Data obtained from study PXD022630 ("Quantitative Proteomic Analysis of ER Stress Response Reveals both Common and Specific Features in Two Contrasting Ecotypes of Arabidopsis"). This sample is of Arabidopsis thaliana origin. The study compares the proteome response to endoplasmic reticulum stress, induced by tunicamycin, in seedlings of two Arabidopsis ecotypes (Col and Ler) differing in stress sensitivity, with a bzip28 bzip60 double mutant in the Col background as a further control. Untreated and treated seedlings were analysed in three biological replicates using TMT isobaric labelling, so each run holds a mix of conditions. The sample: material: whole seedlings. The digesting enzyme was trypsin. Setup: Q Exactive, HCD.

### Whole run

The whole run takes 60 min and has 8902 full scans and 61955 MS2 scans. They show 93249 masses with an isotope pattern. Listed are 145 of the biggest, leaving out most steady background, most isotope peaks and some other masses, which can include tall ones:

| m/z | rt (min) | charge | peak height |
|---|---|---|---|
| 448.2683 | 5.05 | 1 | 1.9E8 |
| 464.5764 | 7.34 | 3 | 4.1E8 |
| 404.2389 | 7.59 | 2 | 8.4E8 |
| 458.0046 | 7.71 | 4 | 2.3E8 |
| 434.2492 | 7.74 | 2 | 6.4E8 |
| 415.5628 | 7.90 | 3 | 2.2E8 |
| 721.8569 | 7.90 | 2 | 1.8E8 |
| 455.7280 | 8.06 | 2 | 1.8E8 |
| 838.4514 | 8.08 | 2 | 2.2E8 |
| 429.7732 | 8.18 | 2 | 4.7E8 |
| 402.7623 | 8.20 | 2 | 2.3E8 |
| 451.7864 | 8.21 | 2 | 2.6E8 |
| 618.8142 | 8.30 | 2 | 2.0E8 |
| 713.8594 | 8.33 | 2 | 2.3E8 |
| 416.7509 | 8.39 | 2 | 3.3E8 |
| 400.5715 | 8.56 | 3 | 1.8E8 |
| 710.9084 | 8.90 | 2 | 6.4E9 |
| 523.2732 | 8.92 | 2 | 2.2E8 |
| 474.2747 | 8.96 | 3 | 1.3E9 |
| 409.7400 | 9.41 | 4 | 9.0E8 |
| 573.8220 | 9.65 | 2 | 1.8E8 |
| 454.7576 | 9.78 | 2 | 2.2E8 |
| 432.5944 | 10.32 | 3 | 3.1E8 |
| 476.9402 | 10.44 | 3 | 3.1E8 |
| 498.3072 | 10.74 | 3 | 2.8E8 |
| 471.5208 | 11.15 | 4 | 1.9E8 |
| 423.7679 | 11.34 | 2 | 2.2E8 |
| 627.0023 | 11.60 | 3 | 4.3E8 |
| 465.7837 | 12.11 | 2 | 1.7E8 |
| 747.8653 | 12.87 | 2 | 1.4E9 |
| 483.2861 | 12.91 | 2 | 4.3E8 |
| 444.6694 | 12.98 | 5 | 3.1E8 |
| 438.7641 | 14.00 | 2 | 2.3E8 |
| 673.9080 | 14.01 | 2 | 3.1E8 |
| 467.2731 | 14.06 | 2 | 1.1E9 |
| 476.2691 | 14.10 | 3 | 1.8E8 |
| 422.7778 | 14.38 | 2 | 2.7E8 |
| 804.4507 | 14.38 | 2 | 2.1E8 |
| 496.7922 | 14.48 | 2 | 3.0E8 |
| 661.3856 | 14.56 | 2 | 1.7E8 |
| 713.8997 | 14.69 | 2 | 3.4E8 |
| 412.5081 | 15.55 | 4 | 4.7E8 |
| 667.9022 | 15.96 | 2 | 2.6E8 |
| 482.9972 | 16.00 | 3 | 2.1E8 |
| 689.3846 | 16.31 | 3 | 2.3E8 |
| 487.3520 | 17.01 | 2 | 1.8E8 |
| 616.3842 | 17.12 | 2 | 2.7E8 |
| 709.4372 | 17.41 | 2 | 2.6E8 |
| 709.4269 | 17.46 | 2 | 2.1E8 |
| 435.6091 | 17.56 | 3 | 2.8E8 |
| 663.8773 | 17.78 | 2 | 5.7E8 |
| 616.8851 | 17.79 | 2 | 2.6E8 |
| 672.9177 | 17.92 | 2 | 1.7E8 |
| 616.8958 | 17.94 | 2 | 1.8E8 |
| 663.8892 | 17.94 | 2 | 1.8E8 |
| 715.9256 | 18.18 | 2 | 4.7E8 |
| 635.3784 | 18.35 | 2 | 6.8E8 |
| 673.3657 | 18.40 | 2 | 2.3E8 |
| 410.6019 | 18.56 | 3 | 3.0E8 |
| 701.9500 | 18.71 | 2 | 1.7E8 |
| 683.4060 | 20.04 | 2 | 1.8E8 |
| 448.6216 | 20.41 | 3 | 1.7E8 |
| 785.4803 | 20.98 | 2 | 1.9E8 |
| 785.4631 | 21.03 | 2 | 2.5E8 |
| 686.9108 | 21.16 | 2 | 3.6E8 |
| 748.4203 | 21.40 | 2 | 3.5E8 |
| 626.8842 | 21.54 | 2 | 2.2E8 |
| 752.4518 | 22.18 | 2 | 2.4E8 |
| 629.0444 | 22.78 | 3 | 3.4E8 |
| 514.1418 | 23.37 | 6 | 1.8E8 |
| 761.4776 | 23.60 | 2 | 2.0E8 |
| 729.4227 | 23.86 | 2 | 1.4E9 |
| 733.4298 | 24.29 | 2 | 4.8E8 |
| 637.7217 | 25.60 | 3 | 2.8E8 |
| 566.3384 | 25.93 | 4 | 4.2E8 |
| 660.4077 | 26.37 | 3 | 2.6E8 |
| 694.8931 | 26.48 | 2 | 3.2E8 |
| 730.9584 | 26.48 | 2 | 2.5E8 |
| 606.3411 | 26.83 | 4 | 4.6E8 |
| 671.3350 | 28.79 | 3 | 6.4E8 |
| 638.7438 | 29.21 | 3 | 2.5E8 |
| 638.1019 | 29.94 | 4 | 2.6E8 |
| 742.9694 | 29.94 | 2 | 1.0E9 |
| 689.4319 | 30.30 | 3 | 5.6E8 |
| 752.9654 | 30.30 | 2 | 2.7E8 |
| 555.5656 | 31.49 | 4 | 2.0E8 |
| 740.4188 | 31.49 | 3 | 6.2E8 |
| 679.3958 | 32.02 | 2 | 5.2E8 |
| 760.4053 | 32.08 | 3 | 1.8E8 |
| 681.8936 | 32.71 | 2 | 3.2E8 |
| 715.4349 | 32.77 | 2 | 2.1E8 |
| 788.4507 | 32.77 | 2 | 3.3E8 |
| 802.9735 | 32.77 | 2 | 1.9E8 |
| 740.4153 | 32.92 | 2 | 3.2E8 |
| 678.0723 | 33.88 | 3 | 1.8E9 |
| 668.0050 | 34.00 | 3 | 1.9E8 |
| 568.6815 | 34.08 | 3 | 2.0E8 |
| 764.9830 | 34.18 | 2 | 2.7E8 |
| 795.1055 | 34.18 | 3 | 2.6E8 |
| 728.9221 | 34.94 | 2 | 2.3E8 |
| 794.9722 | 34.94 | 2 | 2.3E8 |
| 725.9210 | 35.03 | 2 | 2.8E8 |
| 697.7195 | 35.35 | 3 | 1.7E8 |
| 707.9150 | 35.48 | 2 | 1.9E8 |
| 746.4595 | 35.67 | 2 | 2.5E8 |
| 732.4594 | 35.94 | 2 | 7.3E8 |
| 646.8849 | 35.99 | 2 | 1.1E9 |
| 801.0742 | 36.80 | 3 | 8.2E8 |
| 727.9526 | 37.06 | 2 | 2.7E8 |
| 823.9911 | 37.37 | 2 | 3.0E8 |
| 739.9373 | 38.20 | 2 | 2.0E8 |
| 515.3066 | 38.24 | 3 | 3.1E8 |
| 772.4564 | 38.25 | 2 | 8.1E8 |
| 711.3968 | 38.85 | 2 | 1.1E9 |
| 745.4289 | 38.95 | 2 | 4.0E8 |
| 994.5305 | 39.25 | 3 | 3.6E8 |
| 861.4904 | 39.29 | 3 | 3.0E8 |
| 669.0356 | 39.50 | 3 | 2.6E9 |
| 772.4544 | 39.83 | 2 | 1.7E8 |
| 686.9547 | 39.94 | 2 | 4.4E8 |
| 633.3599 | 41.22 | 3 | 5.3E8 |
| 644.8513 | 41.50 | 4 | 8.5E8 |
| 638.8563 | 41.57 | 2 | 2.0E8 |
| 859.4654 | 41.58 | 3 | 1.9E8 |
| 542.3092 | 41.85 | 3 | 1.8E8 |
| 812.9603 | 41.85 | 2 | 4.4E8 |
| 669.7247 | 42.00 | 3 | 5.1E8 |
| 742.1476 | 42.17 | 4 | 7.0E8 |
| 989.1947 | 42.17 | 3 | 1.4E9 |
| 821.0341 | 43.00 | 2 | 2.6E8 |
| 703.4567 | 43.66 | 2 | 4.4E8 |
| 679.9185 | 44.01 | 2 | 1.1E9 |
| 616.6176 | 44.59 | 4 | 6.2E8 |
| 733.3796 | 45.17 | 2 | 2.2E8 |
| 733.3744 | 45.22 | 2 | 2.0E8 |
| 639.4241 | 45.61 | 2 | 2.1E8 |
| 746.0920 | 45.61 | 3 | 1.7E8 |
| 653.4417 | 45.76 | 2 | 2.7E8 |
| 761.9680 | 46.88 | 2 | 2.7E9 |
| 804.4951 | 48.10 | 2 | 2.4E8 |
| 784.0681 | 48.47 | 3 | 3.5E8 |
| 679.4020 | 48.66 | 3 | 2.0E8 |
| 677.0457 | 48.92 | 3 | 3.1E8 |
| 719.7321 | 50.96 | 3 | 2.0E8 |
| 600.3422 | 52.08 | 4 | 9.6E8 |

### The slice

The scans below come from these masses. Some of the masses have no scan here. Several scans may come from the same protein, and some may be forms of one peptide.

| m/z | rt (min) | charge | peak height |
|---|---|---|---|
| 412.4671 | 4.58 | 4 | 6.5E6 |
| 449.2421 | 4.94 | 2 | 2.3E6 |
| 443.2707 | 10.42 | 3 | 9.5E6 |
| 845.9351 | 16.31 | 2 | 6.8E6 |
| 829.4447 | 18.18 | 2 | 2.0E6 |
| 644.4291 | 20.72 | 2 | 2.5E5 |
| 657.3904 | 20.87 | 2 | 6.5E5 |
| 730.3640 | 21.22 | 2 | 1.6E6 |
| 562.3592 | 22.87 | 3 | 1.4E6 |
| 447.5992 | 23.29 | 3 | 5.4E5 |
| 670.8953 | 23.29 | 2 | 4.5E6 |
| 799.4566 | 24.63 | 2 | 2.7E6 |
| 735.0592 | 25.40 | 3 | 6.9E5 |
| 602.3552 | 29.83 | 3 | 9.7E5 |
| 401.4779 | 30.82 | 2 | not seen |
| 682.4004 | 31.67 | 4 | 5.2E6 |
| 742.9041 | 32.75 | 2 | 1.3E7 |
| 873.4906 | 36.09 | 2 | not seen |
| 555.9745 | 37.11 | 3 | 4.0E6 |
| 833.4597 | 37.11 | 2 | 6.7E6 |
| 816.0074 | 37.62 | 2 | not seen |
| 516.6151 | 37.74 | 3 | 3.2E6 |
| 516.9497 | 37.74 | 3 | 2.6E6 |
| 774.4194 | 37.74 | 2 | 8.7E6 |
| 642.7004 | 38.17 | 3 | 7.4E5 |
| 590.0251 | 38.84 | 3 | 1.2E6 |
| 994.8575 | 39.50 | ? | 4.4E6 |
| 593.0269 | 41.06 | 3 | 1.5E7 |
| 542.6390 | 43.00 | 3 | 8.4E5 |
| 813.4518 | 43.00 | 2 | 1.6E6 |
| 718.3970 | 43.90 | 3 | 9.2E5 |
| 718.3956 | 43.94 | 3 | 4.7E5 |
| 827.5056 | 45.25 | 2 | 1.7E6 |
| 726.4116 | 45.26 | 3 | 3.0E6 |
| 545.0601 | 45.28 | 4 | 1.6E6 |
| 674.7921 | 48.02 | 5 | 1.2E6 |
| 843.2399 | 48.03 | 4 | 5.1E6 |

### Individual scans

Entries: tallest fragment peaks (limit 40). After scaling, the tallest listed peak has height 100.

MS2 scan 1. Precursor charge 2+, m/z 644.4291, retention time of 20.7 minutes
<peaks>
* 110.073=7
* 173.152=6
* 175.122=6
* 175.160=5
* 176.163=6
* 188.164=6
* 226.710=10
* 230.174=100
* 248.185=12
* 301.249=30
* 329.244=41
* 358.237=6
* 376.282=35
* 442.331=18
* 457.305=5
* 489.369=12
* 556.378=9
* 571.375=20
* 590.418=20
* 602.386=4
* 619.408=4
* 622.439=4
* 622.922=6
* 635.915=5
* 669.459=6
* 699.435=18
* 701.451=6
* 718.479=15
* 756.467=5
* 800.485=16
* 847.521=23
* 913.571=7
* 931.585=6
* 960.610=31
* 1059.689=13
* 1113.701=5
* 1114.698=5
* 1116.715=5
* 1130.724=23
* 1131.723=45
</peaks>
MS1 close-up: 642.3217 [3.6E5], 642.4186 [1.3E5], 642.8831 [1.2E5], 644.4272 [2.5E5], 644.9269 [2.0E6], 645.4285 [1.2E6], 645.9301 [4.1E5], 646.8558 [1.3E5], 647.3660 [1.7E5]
First choice: [TMT6plex]-QVVLVGSK[TMT6plex]
Assignment confidence: 90%
Protein: hypothetical protein (AT9943_LOCUS14718, A0A7G2EZS6)
Ion assignments:
230.174: tag ion
376.282: y1
556.378: b3
358.237: b1
669.459: b4
457.305: b2
635.915: prec-NH3++
619.408: y4
602.386: y4-NH3

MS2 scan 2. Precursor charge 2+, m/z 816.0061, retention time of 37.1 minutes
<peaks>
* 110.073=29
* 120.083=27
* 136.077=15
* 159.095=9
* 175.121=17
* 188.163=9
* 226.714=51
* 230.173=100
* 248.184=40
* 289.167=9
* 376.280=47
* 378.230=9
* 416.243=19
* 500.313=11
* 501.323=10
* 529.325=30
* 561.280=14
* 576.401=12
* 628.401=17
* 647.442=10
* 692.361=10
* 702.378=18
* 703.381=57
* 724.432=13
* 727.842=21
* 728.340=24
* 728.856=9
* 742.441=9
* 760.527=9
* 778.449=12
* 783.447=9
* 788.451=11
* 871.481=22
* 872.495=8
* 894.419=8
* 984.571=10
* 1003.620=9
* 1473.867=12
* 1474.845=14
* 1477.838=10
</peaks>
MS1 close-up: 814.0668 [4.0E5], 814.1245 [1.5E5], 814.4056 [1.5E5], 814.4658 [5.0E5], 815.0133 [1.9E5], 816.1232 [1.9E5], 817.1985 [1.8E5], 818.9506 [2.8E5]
First choice: [TMT6plex]-GELVNEIASLK[TMT6plex]
Assignment confidence: 99%
Protein: Kinesin-like protein KIN-14N (KIN14N, P46875)
Ion assignments:
230.173: tag ion
376.280: y1
529.325: b3
871.481: b6
416.243: b2
628.401: b4
724.432: b5-H2O
576.401: y3
647.442: y4
501.323: a3
984.571: b7
1003.620: y7
742.441: b5
760.527: y5
872.495: b6 M+1

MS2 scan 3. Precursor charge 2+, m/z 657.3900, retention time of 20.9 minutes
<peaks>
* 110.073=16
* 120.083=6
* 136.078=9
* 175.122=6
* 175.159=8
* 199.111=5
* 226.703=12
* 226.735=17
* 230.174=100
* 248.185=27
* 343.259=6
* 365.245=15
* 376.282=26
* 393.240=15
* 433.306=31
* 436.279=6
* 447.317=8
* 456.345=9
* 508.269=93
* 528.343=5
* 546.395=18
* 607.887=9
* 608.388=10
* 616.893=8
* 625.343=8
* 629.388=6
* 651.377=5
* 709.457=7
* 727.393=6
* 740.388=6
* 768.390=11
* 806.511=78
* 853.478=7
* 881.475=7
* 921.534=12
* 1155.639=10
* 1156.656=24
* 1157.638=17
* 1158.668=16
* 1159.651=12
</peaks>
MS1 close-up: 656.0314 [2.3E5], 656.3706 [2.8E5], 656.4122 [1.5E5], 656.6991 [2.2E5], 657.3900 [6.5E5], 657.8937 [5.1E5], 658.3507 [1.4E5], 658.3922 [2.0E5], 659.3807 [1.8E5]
First choice: [TMT6plex]-YDPYLGK[TMT6plex]
Assignment confidence: 95%
Protein: 2-(3-amino-3-carboxypropyl)histidine synthase subunit 1 (Q9FIT5)
Ion assignments:
230.174: tag ion
508.269: b2
806.511: y5
433.306: y2
376.282: y1
546.395: y3
393.240: b1
365.245: a1
921.534: y6
768.390: b4
136.078: immonium Y
853.478: a5
881.475: b5
709.457: y4
740.388: a4

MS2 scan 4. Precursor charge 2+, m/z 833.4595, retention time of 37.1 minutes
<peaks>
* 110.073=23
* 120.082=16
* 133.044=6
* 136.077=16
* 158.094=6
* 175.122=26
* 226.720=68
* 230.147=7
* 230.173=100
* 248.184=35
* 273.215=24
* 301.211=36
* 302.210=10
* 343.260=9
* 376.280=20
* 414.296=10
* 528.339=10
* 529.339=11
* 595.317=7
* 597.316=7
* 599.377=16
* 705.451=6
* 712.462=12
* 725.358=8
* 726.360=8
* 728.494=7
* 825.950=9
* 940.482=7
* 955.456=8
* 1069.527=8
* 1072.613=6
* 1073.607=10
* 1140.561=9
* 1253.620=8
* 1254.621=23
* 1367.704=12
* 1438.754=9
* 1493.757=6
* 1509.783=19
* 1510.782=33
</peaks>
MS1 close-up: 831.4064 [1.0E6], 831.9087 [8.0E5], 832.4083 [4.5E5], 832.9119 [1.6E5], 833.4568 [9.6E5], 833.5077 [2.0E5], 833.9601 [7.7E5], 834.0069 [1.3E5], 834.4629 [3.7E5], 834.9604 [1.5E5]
First choice: [TMT6plex]-AINAITEELC[Carbamidomethyl]FR
Assignment confidence: 99%
Protein: Glycosyltransferase (AXX17_At3g17390, A0A178VGH4)
Ion assignments:
230.173: tag ion
301.211: b1
175.122: y1
273.215: a1
120.082: immonium F
599.377: b4
712.462: b5
302.210: b1 M+1
414.296: b2
528.339: b3
133.044: immonium C(cam)
158.094: y1-NH3

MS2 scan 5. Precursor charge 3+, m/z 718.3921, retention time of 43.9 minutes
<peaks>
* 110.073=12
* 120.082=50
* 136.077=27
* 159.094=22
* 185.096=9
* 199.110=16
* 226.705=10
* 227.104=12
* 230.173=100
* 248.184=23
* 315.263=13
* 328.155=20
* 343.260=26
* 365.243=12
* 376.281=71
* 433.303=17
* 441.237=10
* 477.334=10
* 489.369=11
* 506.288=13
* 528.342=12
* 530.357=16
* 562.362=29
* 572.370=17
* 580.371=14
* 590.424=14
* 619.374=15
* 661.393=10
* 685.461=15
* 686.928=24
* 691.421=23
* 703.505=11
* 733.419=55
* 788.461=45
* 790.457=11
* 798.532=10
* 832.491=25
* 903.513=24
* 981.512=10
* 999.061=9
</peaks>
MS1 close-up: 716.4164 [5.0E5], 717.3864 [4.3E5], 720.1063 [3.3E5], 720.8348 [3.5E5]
First choice: [TMT6plex]-EFLNVAM[Oxidation]SIDPEWK[TMT6plex]
Assignment confidence: 50%
Alternative assignments: [TMT6plex]-EFINVAM[Oxidation]SIDPEWK[TMT6plex] 50%
Protein: Asparagine synthetase [glutamine-hydrolyzing] 2 (ASN2, Q9LV77) (or a close relative)
Ion assignments for the first candidate:
230.173: tag ion
376.281: y1
733.419: b4
120.082: immonium F
788.461: y4
562.362: y2
832.491: b5
159.094: immonium W
199.110: internal PE-CO
619.374: b3
506.288: b2
227.104: internal PE
Looks chimeric with: [TMT6plex]-TGALLLDGNTLNYFGK[TMT6plex] [z=3] - y2 433.303, b4 572.370, y3 580.371, b5 685.461, b6 798.532

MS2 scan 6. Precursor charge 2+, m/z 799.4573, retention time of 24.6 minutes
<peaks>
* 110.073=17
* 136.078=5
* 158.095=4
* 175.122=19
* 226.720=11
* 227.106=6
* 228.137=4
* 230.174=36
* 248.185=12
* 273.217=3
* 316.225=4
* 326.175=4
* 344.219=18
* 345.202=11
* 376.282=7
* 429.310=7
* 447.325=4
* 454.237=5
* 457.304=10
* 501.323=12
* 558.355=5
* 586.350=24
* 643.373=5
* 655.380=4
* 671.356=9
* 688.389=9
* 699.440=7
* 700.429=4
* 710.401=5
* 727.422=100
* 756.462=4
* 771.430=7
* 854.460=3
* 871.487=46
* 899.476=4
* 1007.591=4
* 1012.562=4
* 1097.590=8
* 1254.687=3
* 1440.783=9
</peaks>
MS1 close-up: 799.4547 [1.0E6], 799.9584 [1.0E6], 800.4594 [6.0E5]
First choice: [TMT6plex]-NLEIGDPEVQVR
Assignment confidence: 99%
Protein: Protein SAWADEE HOMEODOMAIN HOMOLOG 2 (SHH2, Q8RWJ7)
Ion assignments:
727.422: y6
871.487: b6
230.174: tag ion
586.350: b3
175.122: y1
344.219: b1
501.323: y4
457.304: b2
1097.590: b8
699.440: b4
429.310: a2
227.106: internal PE
558.355: a3
710.401: y6-NH3
454.237: internal PEVQ
899.476: y8
316.225: a1
1012.562: y9
158.095: y1-NH3
228.137: internal VQ
756.462: b5
326.175: internal PEV
854.460: b6-NH3
1254.687: y11

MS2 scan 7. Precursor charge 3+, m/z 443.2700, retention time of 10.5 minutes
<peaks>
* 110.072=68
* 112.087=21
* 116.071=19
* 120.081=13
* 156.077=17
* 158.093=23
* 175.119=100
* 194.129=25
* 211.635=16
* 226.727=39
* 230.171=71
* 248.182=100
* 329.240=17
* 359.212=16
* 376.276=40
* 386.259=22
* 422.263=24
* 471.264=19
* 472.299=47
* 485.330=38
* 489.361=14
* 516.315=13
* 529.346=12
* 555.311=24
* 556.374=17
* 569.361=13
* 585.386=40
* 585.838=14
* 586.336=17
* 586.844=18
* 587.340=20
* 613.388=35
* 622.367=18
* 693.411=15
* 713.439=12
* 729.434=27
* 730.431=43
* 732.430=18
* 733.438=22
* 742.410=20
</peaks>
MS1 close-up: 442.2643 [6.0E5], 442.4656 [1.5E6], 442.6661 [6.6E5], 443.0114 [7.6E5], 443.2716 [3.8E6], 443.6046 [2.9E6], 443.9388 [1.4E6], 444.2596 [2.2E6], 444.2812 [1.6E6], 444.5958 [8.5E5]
First choice: [TMT6plex]-VTRPEELVR
Assignment confidence: 99%
Protein: Signal recognition particle subunit SRP68 (At5g61970, A0A654GEA1)
Ion assignments:
175.119: y1
230.171: tag ion
158.093: y1-NH3
112.087: immonium R-NH3
742.410: y6
471.264: b6++
329.240: b1
516.315: y4
569.361: b3-NH3

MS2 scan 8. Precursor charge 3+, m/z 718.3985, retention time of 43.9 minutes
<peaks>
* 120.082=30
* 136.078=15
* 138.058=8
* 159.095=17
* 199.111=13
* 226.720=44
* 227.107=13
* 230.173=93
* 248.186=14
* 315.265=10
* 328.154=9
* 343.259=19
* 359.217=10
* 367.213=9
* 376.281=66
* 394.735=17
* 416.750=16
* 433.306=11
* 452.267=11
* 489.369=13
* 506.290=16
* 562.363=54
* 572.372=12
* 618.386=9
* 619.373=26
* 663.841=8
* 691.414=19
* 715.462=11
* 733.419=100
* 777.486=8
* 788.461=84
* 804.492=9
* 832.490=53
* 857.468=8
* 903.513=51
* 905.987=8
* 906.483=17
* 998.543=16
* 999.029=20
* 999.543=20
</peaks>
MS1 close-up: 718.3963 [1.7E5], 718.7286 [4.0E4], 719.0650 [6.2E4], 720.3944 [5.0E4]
First choice: [TMT6plex]-EFLNVAM[Oxidation]SIDPEWK[TMT6plex]
Assignment confidence: 50%
Alternative assignments: [TMT6plex]-EFINVAM[Oxidation]SIDPEWK[TMT6plex] 50%
Protein: Asparagine synthetase [glutamine-hydrolyzing] 2 (ASN2, Q9LV77) (or a close relative)
Ion assignments for the first candidate:
733.419: b4
230.173: tag ion
788.461: y4
376.281: y1
562.363: y2
832.490: b5
120.082: immonium F
619.373: b3
999.543: y6-NH3
691.414: y3
159.095: immonium W
394.735: y4++
506.290: b2
227.107: internal PE
199.111: internal PE-CO
359.217: b1
804.492: a5

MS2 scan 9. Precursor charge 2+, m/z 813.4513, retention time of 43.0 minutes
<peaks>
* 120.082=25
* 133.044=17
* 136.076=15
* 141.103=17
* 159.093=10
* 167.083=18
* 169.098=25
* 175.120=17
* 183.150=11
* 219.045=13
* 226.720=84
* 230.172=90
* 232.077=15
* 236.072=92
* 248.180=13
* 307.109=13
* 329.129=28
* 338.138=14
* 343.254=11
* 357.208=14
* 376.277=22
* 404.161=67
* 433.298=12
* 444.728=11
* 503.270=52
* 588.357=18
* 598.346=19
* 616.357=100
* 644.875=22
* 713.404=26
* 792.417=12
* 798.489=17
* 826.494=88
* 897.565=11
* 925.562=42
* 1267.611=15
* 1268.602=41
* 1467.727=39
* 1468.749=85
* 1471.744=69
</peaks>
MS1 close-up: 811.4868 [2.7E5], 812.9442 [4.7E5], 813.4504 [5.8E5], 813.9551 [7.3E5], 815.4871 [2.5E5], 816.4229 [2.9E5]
First choice: [TMT6plex]-DASLPLVPSIPAC[Carbamidomethyl]G
Assignment confidence: 99%
Protein: F12P19.7 (F12P19.7, Q9SRZ9)
Ion assignments:
616.357: b4
236.072: y2
230.172: tag ion
826.494: b6
404.161: y4
503.270: b3
925.562: b7
329.129: internal PAC[Carbamidomethyl]
713.404: b5
598.346: b4-H2O
588.357: a4
798.489: a6
133.044: immonium C(cam)
307.109: y3
897.565: a7

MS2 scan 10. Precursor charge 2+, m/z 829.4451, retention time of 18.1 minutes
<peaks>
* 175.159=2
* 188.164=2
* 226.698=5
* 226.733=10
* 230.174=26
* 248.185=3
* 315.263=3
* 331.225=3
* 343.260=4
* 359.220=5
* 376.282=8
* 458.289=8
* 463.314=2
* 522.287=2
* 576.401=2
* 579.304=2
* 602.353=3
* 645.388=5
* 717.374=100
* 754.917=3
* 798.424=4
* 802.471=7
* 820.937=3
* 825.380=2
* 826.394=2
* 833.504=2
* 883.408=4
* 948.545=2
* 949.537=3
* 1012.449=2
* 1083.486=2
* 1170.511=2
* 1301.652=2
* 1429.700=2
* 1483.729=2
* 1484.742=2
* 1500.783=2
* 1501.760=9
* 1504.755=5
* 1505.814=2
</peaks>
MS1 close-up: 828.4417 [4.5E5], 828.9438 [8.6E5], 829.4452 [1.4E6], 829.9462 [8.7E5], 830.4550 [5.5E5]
First choice: [TMT6plex]-EYGMGDEASIK[TMT6plex]
Assignment confidence: 85%
Protein: Calcium-dependent protein kinase 21 (CPK21, Q9ZSA2) (or a close relative)
Ion assignments:
230.174: tag ion
376.282: y1
359.220: b1
820.937: prec-NH3++
949.537: y7 M+1
331.225: a1
522.287: b2
948.545: y7
576.401: y3
579.304: b3

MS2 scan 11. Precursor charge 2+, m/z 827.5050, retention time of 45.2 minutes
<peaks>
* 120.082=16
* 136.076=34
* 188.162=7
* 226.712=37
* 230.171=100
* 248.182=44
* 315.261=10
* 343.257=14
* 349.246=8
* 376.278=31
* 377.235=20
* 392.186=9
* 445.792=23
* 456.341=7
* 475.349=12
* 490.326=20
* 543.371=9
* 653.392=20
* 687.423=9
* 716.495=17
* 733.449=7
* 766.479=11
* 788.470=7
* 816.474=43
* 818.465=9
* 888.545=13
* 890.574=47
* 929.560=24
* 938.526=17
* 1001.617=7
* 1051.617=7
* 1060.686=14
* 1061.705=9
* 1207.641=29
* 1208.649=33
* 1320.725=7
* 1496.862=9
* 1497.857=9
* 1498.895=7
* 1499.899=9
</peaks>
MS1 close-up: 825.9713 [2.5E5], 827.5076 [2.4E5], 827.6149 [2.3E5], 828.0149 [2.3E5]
First choice: [TMT6plex]-FLYLGDLQVK[TMT6plex]
Assignment confidence: 90%
Protein: Glucomannan 4-beta-mannosyltransferase 2 (CSLA2, Q9FNI7)
Ion assignments:
230.171: tag ion
136.076: immonium Y
376.278: y1
653.392: b3
490.326: b2
716.495: y4
938.526: b6
120.082: immonium F
888.545: y6
475.349: y2
766.479: b4
349.246: a1
1051.617: b7
1001.617: y7

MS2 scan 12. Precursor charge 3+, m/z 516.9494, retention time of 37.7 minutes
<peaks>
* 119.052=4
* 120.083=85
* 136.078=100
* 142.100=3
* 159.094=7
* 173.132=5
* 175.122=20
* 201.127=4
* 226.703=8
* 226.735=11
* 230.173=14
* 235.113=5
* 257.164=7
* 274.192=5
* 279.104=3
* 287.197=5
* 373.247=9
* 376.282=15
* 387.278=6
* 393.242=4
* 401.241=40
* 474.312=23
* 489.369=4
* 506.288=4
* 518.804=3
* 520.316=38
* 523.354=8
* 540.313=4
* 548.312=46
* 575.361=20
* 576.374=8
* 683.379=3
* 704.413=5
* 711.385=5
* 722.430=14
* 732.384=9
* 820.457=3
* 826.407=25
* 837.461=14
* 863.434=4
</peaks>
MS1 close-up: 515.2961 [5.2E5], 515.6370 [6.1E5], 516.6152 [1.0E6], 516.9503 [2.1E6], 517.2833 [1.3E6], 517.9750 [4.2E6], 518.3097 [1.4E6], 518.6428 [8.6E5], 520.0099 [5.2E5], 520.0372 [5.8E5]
First choice: [TMT6plex]-GNFYDFTSLVR selected as M+1
Assignment confidence: 99%
Protein: Vacuolar protein sorting-associated protein 26B (VPS26B, Q9T091) (or a close relative)
Ion assignments:
136.078: immonium Y
120.083: immonium F
548.312: b3
401.241: b2
520.316: a3
826.407: b5
474.312: y4
175.122: y1
575.361: y5
837.461: y7
722.430: y6
230.173: tag ion
373.247: a2
576.374: y5 M+1
257.164: y2-NH3
387.278: y3
274.192: y2
711.385: b4
173.132: internal SL-CO
287.197: b1
201.127: internal SL
683.379: a4
279.104: internal YD

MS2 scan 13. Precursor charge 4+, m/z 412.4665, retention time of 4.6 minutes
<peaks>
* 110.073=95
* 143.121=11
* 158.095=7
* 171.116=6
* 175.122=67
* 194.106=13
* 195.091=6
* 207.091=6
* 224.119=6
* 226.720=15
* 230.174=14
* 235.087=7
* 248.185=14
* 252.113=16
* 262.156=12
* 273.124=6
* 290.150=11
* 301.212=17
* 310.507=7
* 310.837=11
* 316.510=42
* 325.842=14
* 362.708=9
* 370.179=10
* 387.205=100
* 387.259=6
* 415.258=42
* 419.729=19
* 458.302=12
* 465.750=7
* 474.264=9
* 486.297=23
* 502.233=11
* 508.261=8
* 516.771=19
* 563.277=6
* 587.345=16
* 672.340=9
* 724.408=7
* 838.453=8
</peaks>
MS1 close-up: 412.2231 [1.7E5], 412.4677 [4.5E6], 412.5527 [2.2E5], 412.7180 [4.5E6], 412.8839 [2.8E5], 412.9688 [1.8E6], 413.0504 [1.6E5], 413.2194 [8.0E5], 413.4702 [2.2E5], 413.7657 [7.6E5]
First choice: [TMT6plex]-ANATHNHGLDPDR
Assignment confidence: 99%
Protein: Large ribosomal subunit protein uL22c (At4g28355, Q8LDU0)
Ion assignments:
387.205: y3
110.073: immonium H
175.122: y1
415.258: b2
486.297: b3
419.729: b6++
516.771: b8++
301.212: b1
587.345: b4
252.113: internal HN
325.842: b7+++
230.174: tag ion
194.106: y3++
458.302: a3
143.121: internal GL-CO
502.233: y4
290.150: y2
370.179: y3-NH3
362.708: b5++
672.340: y6
838.453: b6
508.261: b8-NH3++
158.095: y1-NH3
724.408: b5
224.119: internal HN-CO
387.259: a2
273.124: y2-NH3
195.091: internal HG
171.116: internal GL

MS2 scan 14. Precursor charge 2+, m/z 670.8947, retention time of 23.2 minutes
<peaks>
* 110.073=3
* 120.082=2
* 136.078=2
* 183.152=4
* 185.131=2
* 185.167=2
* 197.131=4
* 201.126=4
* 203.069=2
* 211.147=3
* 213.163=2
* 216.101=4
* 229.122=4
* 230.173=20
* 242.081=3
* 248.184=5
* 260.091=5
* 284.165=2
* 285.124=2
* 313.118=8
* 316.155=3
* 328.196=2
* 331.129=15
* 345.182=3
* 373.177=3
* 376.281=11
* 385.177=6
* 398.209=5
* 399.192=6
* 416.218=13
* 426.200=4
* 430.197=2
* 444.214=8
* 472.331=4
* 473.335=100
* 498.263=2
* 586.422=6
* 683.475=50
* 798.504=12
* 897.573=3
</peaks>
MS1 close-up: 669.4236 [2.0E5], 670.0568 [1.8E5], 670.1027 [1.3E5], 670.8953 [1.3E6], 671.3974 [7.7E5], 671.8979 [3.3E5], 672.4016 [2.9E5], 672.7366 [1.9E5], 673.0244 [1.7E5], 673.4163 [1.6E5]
First choice: AGSDLVDPLPK[TMT6plex]
Assignment confidence: 99%
Protein: Asparagine synthetase [glutamine-hydrolyzing] 2 (ASN2, Q9LV77)
Ion assignments:
473.335: y2
683.475: y4
230.173: tag ion
331.129: b4
416.218: a5
798.504: y5
376.281: y1
313.118: b4-H2O
444.214: b5
586.422: y3
260.091: internal GSD
426.200: b5-H2O
229.122: internal DL
201.126: internal DL-CO
183.152: internal PL-CO
216.101: b3
897.573: y6
373.177: internal GSDL
211.147: internal PL
242.081: internal GSD-H2O
316.155: internal SDL
185.167: internal LV-CO
203.069: internal SD
328.196: internal DLV
213.163: internal LV

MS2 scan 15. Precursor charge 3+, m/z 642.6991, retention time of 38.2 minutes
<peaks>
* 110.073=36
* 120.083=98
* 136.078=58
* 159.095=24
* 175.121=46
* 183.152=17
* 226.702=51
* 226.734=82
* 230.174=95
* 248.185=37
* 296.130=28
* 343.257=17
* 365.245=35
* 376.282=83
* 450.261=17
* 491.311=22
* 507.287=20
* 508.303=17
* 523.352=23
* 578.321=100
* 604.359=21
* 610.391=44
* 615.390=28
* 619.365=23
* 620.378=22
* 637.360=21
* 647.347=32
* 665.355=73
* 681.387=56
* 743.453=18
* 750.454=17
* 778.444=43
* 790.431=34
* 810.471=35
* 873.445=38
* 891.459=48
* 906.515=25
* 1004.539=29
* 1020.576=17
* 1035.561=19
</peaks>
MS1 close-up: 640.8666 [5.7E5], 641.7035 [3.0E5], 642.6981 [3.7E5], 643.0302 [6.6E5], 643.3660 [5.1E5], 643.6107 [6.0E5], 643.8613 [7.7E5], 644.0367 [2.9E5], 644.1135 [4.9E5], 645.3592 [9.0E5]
First choice: [TMT6plex]-GYAGSILEYQELVVR
Assignment confidence: 99%
Protein: Vacuolar protein sorting-associated protein 26B (VPS26B, Q9T091)
Ion assignments:
578.321: b4
230.174: tag ion
665.355: b5
136.078: immonium Y
175.121: y1
778.444: b6
647.347: b5-H2O
615.390: y5
906.515: y7
637.360: a5
1035.561: y8
743.453: y6
1020.576: b8
750.454: a6
450.261: b2

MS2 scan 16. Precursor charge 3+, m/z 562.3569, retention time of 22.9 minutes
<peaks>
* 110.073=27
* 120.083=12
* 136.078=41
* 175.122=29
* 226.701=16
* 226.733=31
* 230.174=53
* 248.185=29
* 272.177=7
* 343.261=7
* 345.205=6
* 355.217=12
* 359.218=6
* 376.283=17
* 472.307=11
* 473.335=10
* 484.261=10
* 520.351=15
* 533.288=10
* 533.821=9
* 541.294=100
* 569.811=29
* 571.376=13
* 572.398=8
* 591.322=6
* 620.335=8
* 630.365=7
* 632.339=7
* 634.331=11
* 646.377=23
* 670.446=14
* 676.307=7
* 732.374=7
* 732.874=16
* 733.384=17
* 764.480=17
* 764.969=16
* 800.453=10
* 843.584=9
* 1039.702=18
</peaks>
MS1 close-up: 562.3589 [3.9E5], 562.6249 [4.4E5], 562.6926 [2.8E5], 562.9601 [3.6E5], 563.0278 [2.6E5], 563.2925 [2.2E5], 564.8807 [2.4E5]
First choice: [TMT6plex]-DTSLPVTLK[TMT6plex]PR
Assignment confidence: 95%
Protein: galactinol--sucrose galactosyltransferase (AN1_LOCUS4705, A0A654EIS3)
Ion assignments:
230.174: tag ion
175.122: y1
646.377: b4
1039.702: y7
520.351: y7++
533.288: b3
843.584: y5
272.177: y2
345.205: b1

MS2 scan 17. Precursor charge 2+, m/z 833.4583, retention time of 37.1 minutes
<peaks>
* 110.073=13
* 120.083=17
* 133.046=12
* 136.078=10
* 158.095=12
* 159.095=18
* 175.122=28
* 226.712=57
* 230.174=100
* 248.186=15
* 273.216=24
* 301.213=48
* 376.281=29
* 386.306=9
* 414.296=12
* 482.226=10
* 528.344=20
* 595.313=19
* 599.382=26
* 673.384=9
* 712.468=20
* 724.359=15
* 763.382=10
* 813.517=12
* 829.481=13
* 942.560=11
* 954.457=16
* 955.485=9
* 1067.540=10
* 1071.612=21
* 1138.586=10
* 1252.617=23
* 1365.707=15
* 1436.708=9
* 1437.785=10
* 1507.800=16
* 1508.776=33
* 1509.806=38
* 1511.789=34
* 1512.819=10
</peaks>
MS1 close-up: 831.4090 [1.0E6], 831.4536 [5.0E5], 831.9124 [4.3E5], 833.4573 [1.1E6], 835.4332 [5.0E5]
Same precursor as scan 4 and at about the same time. The peaks in common include scan 4's b1, b2, b3, b4, b5 and y1.
First choice: [TMT6plex]-AINAITEELC[Carbamidomethyl]FR
Assignment confidence: 99%
Protein: Glycosyltransferase (AXX17_At3g17390, A0A178VGH4)
Ion assignments:
230.174: tag ion
301.213: b1
175.122: y1
599.382: b4
273.216: a1
1252.617: y10
1071.612: b8
712.468: b5
528.344: b3
595.313: y4
120.083: immonium F
954.457: y7
1365.707: y11
724.359: y5
414.296: b2
813.517: b6
158.095: y1-NH3
133.046: immonium C(cam)
942.560: b7
482.226: y3
1067.540: y8
1138.586: y9
386.306: a2

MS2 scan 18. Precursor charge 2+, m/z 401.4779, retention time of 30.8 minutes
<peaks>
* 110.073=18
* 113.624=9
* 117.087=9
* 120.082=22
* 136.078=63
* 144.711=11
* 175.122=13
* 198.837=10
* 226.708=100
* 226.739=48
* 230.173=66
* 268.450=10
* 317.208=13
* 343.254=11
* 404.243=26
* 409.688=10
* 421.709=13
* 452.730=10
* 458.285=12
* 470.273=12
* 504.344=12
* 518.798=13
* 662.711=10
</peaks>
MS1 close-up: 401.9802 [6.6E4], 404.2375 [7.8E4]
First choice: no reliable match

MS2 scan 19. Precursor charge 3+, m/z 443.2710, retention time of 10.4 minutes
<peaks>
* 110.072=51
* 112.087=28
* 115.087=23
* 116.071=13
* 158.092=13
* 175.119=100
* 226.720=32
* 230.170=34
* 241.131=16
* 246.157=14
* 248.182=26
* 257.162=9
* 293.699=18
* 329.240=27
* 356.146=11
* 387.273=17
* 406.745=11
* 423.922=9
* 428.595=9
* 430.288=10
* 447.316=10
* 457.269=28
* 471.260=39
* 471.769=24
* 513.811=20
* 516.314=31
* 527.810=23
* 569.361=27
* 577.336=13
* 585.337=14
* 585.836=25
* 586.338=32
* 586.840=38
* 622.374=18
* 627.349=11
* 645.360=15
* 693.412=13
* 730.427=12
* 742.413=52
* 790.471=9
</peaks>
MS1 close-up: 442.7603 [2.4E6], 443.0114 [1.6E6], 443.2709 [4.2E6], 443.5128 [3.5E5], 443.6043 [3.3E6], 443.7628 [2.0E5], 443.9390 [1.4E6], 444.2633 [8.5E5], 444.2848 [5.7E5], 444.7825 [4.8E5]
Same precursor as scan 7 and at about the same time. Shared peaks include scan 7's b1, y1, y4 and y6.
First choice: [TMT6plex]-VTRPEELVR
Assignment confidence: 99%
Protein: Signal recognition particle subunit SRP68 (At5g61970, A0A654GEA1)
Ion assignments:
175.119: y1
742.413: y6
230.170: tag ion
516.314: y4
112.087: immonium R-NH3
569.361: b3-NH3
329.240: b1
527.810: b7++
293.699: b3++
387.273: y3
645.360: y5
158.092: y1-NH3
627.349: y5-H2O
356.146: internal PEE
406.745: b5++
430.288: b2
257.162: y2-NH3

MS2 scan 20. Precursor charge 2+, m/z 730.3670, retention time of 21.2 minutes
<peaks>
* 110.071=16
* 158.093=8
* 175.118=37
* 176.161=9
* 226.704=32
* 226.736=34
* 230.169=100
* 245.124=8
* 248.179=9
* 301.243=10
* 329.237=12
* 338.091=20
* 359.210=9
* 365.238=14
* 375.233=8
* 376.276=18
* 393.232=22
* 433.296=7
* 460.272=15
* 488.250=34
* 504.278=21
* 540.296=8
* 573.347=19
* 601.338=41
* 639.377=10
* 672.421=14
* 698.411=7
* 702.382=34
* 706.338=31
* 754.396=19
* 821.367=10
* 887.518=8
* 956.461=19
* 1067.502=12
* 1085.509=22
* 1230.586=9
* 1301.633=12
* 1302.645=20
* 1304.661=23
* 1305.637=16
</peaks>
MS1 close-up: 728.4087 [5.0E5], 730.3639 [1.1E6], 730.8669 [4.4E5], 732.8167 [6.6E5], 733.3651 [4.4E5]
First choice: [TMT6plex]-YFVDSDEISR
Assignment confidence: 90%
Protein: Protein COFACTOR ASSEMBLY OF COMPLEX C SUBUNIT B CCB4, chloroplastic (CCB4, Q6NQK9)
Ion assignments:
230.169: tag ion
175.118: y1
706.338: y6
1085.509: b7
393.232: b1
504.278: y4
754.396: b4
956.461: b6
365.238: a1
1067.502: y9
639.377: b3
821.367: y7
375.233: y3
245.124: y2-NH3
540.296: b2
158.093: y1-NH3

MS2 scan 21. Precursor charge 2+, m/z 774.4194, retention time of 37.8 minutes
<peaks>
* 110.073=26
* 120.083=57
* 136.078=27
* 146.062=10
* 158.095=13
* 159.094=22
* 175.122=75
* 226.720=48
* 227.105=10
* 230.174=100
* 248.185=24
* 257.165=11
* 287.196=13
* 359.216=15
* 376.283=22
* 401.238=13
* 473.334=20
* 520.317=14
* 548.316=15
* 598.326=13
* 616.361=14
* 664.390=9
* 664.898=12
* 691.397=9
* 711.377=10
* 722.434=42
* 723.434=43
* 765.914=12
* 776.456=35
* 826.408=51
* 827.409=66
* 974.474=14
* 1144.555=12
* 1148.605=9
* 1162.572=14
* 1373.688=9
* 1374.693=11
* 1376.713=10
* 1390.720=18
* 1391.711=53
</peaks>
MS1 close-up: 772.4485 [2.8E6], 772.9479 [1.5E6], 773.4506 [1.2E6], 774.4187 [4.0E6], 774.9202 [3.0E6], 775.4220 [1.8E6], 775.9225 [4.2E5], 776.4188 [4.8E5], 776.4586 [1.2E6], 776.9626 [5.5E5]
First choice: [TMT6plex]-GNFYDFTSLVR
Assignment confidence: 99%
Protein: Vacuolar protein sorting-associated protein 26B (VPS26B, Q9T091) (or a close relative)
Ion assignments:
230.174: tag ion
175.122: y1
120.083: immonium F
826.408: b5
722.434: y6
136.078: immonium Y
548.316: b3
520.317: a3
401.238: b2
287.196: b1
158.095: y1-NH3
765.914: prec-NH3++
257.165: y2-NH3
711.377: b4

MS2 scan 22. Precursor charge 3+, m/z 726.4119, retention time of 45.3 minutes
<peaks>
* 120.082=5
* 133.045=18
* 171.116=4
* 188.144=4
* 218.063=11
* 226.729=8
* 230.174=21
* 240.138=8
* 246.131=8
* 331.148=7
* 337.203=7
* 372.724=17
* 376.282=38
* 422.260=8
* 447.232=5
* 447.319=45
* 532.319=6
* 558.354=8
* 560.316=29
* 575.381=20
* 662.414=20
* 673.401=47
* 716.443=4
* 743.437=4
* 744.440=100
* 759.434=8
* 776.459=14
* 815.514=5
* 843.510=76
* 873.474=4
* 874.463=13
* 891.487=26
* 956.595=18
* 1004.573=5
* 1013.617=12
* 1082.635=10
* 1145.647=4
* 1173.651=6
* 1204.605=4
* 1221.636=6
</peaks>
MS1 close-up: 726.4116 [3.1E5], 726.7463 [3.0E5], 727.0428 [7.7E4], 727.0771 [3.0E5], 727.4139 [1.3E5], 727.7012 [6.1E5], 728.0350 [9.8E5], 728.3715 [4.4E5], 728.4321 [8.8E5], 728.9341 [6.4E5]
First choice: [TMT6plex]-C[Carbamidomethyl]GILAVLGC[Carbamidomethyl]IDNSQAK[TMT6plex]
Assignment confidence: 99%
Protein: Asparagine synthetase [glutamine-hydrolyzing] 2 (ASN2, Q9LV77)
Ion assignments:
744.440: b5
843.510: b6
673.401: b4
447.319: y2
376.282: y1
560.316: b3
891.487: y6
230.174: tag ion
662.414: y4
575.381: y3
133.045: immonium C(cam)
956.595: b7
776.459: y5
874.463: y6-NH3
1013.617: b8
218.063: internal GC[Carbamidomethyl]
558.354: y3-NH3
759.434: y5-NH3
331.148: internal LGC[Carbamidomethyl]
532.319: a3
1221.636: y9
1173.651: b9
447.232: b2
815.514: a6
1004.573: y7
716.443: a5
1204.605: y9-NH3
1145.647: a9
873.474: y6-H2O
171.116: internal GI

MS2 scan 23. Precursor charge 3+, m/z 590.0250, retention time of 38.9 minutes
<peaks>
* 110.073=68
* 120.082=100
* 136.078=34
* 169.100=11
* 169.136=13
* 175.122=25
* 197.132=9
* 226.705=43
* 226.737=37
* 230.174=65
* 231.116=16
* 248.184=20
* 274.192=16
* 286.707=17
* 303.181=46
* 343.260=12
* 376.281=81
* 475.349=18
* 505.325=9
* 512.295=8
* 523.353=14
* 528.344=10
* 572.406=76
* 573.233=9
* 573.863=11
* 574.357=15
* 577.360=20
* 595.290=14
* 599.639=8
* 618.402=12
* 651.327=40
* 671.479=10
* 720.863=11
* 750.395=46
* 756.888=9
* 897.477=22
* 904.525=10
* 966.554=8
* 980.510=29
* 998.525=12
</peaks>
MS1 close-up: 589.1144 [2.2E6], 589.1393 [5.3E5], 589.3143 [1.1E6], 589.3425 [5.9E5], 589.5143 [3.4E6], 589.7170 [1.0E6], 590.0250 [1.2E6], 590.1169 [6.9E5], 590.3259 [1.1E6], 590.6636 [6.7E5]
First choice: [TMT6plex]-EYEVFTVVPVK[TMT6plex]
Assignment confidence: 99%
Protein: galactinol--sucrose galactosyltransferase (AN1_LOCUS4705, A0A654EIS3)
Ion assignments:
120.082: immonium F
376.281: y1
572.406: y3
230.174: tag ion
750.395: b4
651.327: b3
136.078: immonium Y
980.510: b6-H2O
897.477: b5
475.349: y2
286.707: y3++
169.136: internal VP-CO
998.525: b6
671.479: y4
197.132: internal VP

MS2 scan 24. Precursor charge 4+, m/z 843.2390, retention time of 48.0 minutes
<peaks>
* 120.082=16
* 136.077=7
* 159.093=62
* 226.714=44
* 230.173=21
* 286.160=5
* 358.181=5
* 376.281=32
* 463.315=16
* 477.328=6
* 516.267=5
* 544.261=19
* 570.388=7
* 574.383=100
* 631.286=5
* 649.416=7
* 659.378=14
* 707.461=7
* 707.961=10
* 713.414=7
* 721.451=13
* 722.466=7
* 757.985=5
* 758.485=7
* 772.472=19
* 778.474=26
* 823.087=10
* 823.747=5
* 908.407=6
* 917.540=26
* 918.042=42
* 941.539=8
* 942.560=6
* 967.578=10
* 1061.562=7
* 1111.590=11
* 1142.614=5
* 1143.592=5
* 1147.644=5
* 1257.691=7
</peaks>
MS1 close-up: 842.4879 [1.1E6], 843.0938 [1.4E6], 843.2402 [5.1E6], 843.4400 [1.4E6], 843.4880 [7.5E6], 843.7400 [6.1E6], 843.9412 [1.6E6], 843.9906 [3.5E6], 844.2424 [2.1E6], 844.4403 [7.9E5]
First choice: [TMT6plex]-VITK[TMT6plex]PLTMATFGDVLNVPSYDSVSK[TMT6plex]
Assignment confidence: 90%
Protein: Probable mitochondrial-processing peptidase subunit alpha-2, chloroplastic/mitochondrial (MPPalpha2, O04308)
Ion assignments:
918.042: b13++ M+1
376.281: y1
917.540: b13++
230.173: tag ion
463.315: y2
120.082: immonium F
1111.590: y8
707.961: b9++ M+1
758.485: b10++ M+1
649.416: y4
136.077: immonium Y
707.461: b9++
757.985: b10++

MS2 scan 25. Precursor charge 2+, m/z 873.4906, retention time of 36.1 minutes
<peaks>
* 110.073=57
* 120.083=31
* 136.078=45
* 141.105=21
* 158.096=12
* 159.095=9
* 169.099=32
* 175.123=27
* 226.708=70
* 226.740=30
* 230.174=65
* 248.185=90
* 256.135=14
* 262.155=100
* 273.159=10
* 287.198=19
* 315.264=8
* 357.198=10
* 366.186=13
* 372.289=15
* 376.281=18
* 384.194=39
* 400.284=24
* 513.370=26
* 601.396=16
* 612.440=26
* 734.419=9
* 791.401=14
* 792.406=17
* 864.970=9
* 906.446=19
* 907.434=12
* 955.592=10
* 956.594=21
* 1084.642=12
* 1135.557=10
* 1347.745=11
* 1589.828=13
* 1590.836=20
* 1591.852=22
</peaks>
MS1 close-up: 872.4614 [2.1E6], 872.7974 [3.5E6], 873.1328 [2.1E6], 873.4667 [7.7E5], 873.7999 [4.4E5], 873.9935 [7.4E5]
First choice: [TMT6plex]-GLLVIDDELATDSR
Assignment confidence: 99%
Protein: Peroxidase (AXX17_At2g33920, A0A178VZV4)
Ion assignments:
262.155: y2
230.174: tag ion
175.123: y1
513.370: b3
612.440: b4
400.284: b2
287.198: b1
906.446: y8
372.289: a2
791.401: y7
907.434: y8 M+1
1084.642: b8
158.096: y1-NH3
955.592: b7
864.970: prec-NH3++

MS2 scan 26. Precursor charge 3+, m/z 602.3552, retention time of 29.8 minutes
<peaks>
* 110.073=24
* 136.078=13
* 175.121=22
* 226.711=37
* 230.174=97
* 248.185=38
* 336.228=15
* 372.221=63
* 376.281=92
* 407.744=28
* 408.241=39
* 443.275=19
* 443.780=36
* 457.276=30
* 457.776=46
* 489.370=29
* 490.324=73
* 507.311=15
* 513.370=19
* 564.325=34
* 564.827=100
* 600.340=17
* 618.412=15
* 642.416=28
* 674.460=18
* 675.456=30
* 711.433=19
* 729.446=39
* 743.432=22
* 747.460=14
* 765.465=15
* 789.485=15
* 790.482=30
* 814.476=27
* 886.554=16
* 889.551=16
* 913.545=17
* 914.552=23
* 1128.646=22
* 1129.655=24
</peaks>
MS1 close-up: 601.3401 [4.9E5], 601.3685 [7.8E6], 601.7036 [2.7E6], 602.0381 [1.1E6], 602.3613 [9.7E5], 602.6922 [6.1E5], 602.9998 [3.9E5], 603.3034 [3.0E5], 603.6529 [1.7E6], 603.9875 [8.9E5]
First choice: [TMT6plex]-VIAESLSEEEIK[TMT6plex]
Assignment confidence: 99%
Protein: Calcium-dependent protein kinase 21 (CPK21, Q9ZSA2) (or a close relative)
Ion assignments:
230.174: tag ion
376.281: y1
729.446: b5
489.370: y2
642.416: b4
513.370: b3
711.433: b5-H2O
618.412: y3
747.460: y4
Looks chimeric with: [TMT6plex]-RIEDAVVDALNK[TMT6plex] [z=3] - y2 490.324, y4 674.460, b4 743.432, y5 789.485, b5 814.476, b6 913.545

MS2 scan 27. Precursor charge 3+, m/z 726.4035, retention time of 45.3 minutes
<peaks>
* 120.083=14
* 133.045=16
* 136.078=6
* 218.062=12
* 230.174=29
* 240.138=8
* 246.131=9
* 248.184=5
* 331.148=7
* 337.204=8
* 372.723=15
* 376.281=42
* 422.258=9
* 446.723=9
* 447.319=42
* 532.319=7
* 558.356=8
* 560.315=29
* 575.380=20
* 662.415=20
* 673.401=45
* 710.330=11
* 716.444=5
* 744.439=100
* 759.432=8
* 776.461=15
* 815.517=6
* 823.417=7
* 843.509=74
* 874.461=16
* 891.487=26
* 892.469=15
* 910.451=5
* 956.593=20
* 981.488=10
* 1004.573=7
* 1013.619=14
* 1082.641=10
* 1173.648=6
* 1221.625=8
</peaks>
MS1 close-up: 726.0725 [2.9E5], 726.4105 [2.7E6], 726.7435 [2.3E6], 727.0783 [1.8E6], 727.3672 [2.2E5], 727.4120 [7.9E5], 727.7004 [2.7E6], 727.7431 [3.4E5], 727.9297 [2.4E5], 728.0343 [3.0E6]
Same precursor as scan 22 and at about the same time. Recurring here: scan 22's y1, y2, y3, y4, y5, y6, y7 and y9.
First choice: [TMT6plex]-C[Carbamidomethyl]GILAVLGC[Carbamidomethyl]IDNSQAK[TMT6plex]
Assignment confidence: 99%
Protein: Asparagine synthetase [glutamine-hydrolyzing] 2 (ASN2, Q9LV77)
Ion assignments:
744.439: b5
843.509: b6
673.401: b4
376.281: y1
447.319: y2
230.174: tag ion
560.315: b3
891.487: y6
956.593: b7
662.415: y4
575.380: y3
133.045: immonium C(cam)
874.461: y6-NH3
776.461: y5
1013.619: b8
218.062: internal GC[Carbamidomethyl]
1221.625: y9
558.356: y3-NH3
759.432: y5-NH3
331.148: internal LGC[Carbamidomethyl]
532.319: a3
1004.573: y7
1173.648: b9
815.517: a6
716.444: a5

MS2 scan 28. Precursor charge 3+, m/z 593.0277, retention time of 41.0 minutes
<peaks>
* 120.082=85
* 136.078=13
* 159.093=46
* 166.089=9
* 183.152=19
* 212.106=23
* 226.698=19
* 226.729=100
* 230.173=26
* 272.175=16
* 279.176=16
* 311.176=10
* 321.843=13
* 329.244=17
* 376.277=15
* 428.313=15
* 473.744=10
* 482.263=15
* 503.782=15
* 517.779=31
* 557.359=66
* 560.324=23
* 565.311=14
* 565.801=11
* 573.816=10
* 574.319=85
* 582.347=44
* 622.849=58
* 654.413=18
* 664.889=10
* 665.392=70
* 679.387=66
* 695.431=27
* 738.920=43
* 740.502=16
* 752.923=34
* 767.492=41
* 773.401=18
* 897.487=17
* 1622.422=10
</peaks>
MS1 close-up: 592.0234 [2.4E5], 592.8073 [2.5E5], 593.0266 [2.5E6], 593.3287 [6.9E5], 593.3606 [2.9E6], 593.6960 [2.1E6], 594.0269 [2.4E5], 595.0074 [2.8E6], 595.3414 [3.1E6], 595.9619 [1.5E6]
First choice: [TMT6plex]-VVEPLLSDLPNVPR
Assignment confidence: 99%
Protein: Probable mitochondrial-processing peptidase subunit alpha-2, chloroplastic/mitochondrial (MPPalpha2, O04308)
Ion assignments:
557.359: b3
582.347: y5
767.492: b5
695.431: y6
230.173: tag ion
654.413: b4
897.487: y8
329.244: b1
272.175: y2
428.313: b2
565.311: y5-NH3
311.176: internal PNV

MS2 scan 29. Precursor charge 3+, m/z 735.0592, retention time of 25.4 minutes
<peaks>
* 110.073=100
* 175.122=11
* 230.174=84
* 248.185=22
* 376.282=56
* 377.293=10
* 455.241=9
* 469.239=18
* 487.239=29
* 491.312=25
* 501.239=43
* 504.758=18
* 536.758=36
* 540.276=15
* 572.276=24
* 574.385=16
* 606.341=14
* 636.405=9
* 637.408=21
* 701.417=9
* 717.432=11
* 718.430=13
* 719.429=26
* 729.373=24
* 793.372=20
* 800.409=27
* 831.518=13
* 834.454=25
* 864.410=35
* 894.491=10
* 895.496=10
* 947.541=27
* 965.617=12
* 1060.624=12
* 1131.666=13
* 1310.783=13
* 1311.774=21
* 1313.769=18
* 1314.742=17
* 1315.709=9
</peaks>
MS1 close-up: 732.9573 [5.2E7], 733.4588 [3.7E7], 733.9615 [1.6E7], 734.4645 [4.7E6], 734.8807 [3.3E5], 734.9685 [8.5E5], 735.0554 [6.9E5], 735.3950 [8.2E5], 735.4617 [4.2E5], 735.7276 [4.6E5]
First choice: [TMT6plex]-ATM[Oxidation]EDAHAAILDLDDK[TMT6plex]
Assignment confidence: 99%
Protein: Probable protein phosphatase 2C 21 (PPC4-2, O81716)
Ion assignments:
110.073: immonium H
230.174: tag ion
376.282: y1
501.239: b7++
536.758: b8++
864.410: b6
947.541: y6
800.409: b6-CH4SO
719.429: y4
834.454: y5
491.312: y2
729.373: b5-CH4SO
572.276: b9++
793.372: b5
606.341: y3
1131.666: y8
1060.624: y7
701.417: y4-H2O

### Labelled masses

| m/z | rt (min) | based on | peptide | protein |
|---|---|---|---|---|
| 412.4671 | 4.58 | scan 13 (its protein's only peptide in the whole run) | [TMT6plex]-ANATHNHGLDPDR | Large ribosomal subunit protein uL22c (Q8LDU0) (rests on one peptide) |
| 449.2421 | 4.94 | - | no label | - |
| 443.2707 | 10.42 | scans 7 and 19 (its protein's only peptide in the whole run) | [TMT6plex]-VTRPEELVR | Signal recognition particle subunit SRP68 (A0A654GEA1) (rests on one peptide) |
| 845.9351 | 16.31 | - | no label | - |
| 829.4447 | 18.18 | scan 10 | [TMT6plex]-EYGMGDEASIK[TMT6plex] | CPK21 (or a close relative) |
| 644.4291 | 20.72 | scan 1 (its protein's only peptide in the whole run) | [TMT6plex]-QVVLVGSK[TMT6plex] | hypothetical protein (A0A7G2EZS6) (rests on one peptide) |
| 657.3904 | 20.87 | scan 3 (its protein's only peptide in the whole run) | [TMT6plex]-YDPYLGK[TMT6plex] | 2-(3-amino-3-carboxypropyl)histidine synthase subunit 1 (Q9FIT5) (rests on one peptide) |
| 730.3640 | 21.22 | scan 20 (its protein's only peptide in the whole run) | [TMT6plex]-YFVDSDEISR | CCB4 (rests on one peptide) |
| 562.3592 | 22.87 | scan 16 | [TMT6plex]-DTSLPVTLK[TMT6plex]PR | galactinol--sucrose galactosyltransferase (A0A654EIS3) |
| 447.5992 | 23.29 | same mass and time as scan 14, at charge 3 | AGSDLVDPLPK[TMT6plex] | ASN2 |
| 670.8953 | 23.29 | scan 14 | AGSDLVDPLPK[TMT6plex] | ASN2 |
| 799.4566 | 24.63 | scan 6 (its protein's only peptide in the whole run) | [TMT6plex]-NLEIGDPEVQVR | SHH2 (rests on one peptide) |
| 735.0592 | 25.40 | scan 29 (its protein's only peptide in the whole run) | [TMT6plex]-ATM[Oxidation]EDAHAAILDLDDK[TMT6plex] | PPC4-2 (rests on one peptide) |
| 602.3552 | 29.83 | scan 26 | [TMT6plex]-VIAESLSEEEIK[TMT6plex] | CPK21 (or a close relative) |
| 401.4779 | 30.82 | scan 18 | no label | - |
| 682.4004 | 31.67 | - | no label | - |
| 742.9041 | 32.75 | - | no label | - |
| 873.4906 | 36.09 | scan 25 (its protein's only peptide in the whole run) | [TMT6plex]-GLLVIDDELATDSR | Peroxidase (A0A178VZV4) (rests on one peptide) |
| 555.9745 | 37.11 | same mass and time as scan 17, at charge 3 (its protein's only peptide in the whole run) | [TMT6plex]-AINAITEELC[Carbamidomethyl]FR | Glycosyltransferase (A0A178VGH4) (rests on one peptide) |
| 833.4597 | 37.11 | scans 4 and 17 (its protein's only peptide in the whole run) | [TMT6plex]-AINAITEELC[Carbamidomethyl]FR | Glycosyltransferase (A0A178VGH4) (rests on one peptide) |
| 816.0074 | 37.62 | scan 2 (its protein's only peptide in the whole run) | [TMT6plex]-GELVNEIASLK[TMT6plex] | KIN14N (rests on one peptide) |
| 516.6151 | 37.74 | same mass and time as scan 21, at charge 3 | [TMT6plex]-GNFYDFTSLVR | VPS26B (or a close relative) |
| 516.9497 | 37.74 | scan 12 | [TMT6plex]-GNFYDFTSLVR selected as M+1 | VPS26B (or a close relative) |
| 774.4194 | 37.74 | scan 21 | [TMT6plex]-GNFYDFTSLVR | VPS26B (or a close relative) |
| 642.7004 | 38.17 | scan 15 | [TMT6plex]-GYAGSILEYQELVVR | VPS26B |
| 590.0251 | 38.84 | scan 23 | [TMT6plex]-EYEVFTVVPVK[TMT6plex] | galactinol--sucrose galactosyltransferase (A0A654EIS3) |
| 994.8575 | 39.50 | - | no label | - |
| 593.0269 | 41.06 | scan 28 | [TMT6plex]-VVEPLLSDLPNVPR | MPPalpha2 |
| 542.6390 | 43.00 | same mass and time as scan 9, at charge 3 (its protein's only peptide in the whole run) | [TMT6plex]-DASLPLVPSIPAC[Carbamidomethyl]G | F12P19.7 (rests on one peptide) |
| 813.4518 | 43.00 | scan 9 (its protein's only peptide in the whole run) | [TMT6plex]-DASLPLVPSIPAC[Carbamidomethyl]G | F12P19.7 (rests on one peptide) |
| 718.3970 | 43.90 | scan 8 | [TMT6plex]-EFLNVAM[Oxidation]SIDPEWK[TMT6plex] (I or L uncertain) | ASN2 (or a close relative) |
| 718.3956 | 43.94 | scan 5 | [TMT6plex]-EFLNVAM[Oxidation]SIDPEWK[TMT6plex] (I or L uncertain) | ASN2 (or a close relative) |
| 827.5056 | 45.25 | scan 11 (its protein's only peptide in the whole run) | [TMT6plex]-FLYLGDLQVK[TMT6plex] | CSLA2 (rests on one peptide) |
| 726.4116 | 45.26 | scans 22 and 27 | [TMT6plex]-C[Carbamidomethyl]GILAVLGC[Carbamidomethyl]IDNSQAK[TMT6plex] | ASN2 |
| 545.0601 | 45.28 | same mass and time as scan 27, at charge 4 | [TMT6plex]-C[Carbamidomethyl]GILAVLGC[Carbamidomethyl]IDNSQAK[TMT6plex] | ASN2 |
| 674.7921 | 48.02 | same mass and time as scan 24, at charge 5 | [TMT6plex]-VITK[TMT6plex]PLTMATFGDVLNVPSYDSVSK[TMT6plex] | MPPalpha2 |
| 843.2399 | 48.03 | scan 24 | [TMT6plex]-VITK[TMT6plex]PLTMATFGDVLNVPSYDSVSK[TMT6plex] | MPPalpha2 |

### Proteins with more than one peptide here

- Scans 5, 8, 14, 22 and 27: 3 peptides of Asparagine synthetase [glutamine-hydrolyzing] 2 (ASN2, Q9LV77). These scans cover residues 2-17, 402-415 and 565-575 of its 578 residues. 1 of the peptides could also come from a close relative.
- Scans 10 and 26: 2 peptides of Calcium-dependent protein kinase 21 (CPK21, Q9ZSA2). These scans cover residues 372-383 and 483-493 of its 531 residues. Each could also come from a close relative.
- Scans 12, 15 and 21: 2 peptides of Vacuolar protein sorting-associated protein 26B (VPS26B, Q9T091). These scans cover residues 82-92 and 138-152 of its 303 residues. 1 of the peptides could also come from a close relative.
- Scans 16 and 23: 2 peptides of galactinol--sucrose galactosyltransferase (AN1_LOCUS4705, A0A654EIS3). These scans cover residues 637-658 of its 755 residues.
- Scans 24 and 28: 2 peptides of Probable mitochondrial-processing peptidase subunit alpha-2, chloroplastic/mitochondrial (MPPalpha2, O04308). These scans cover residues 269-282 and 472-496 of its 499 residues.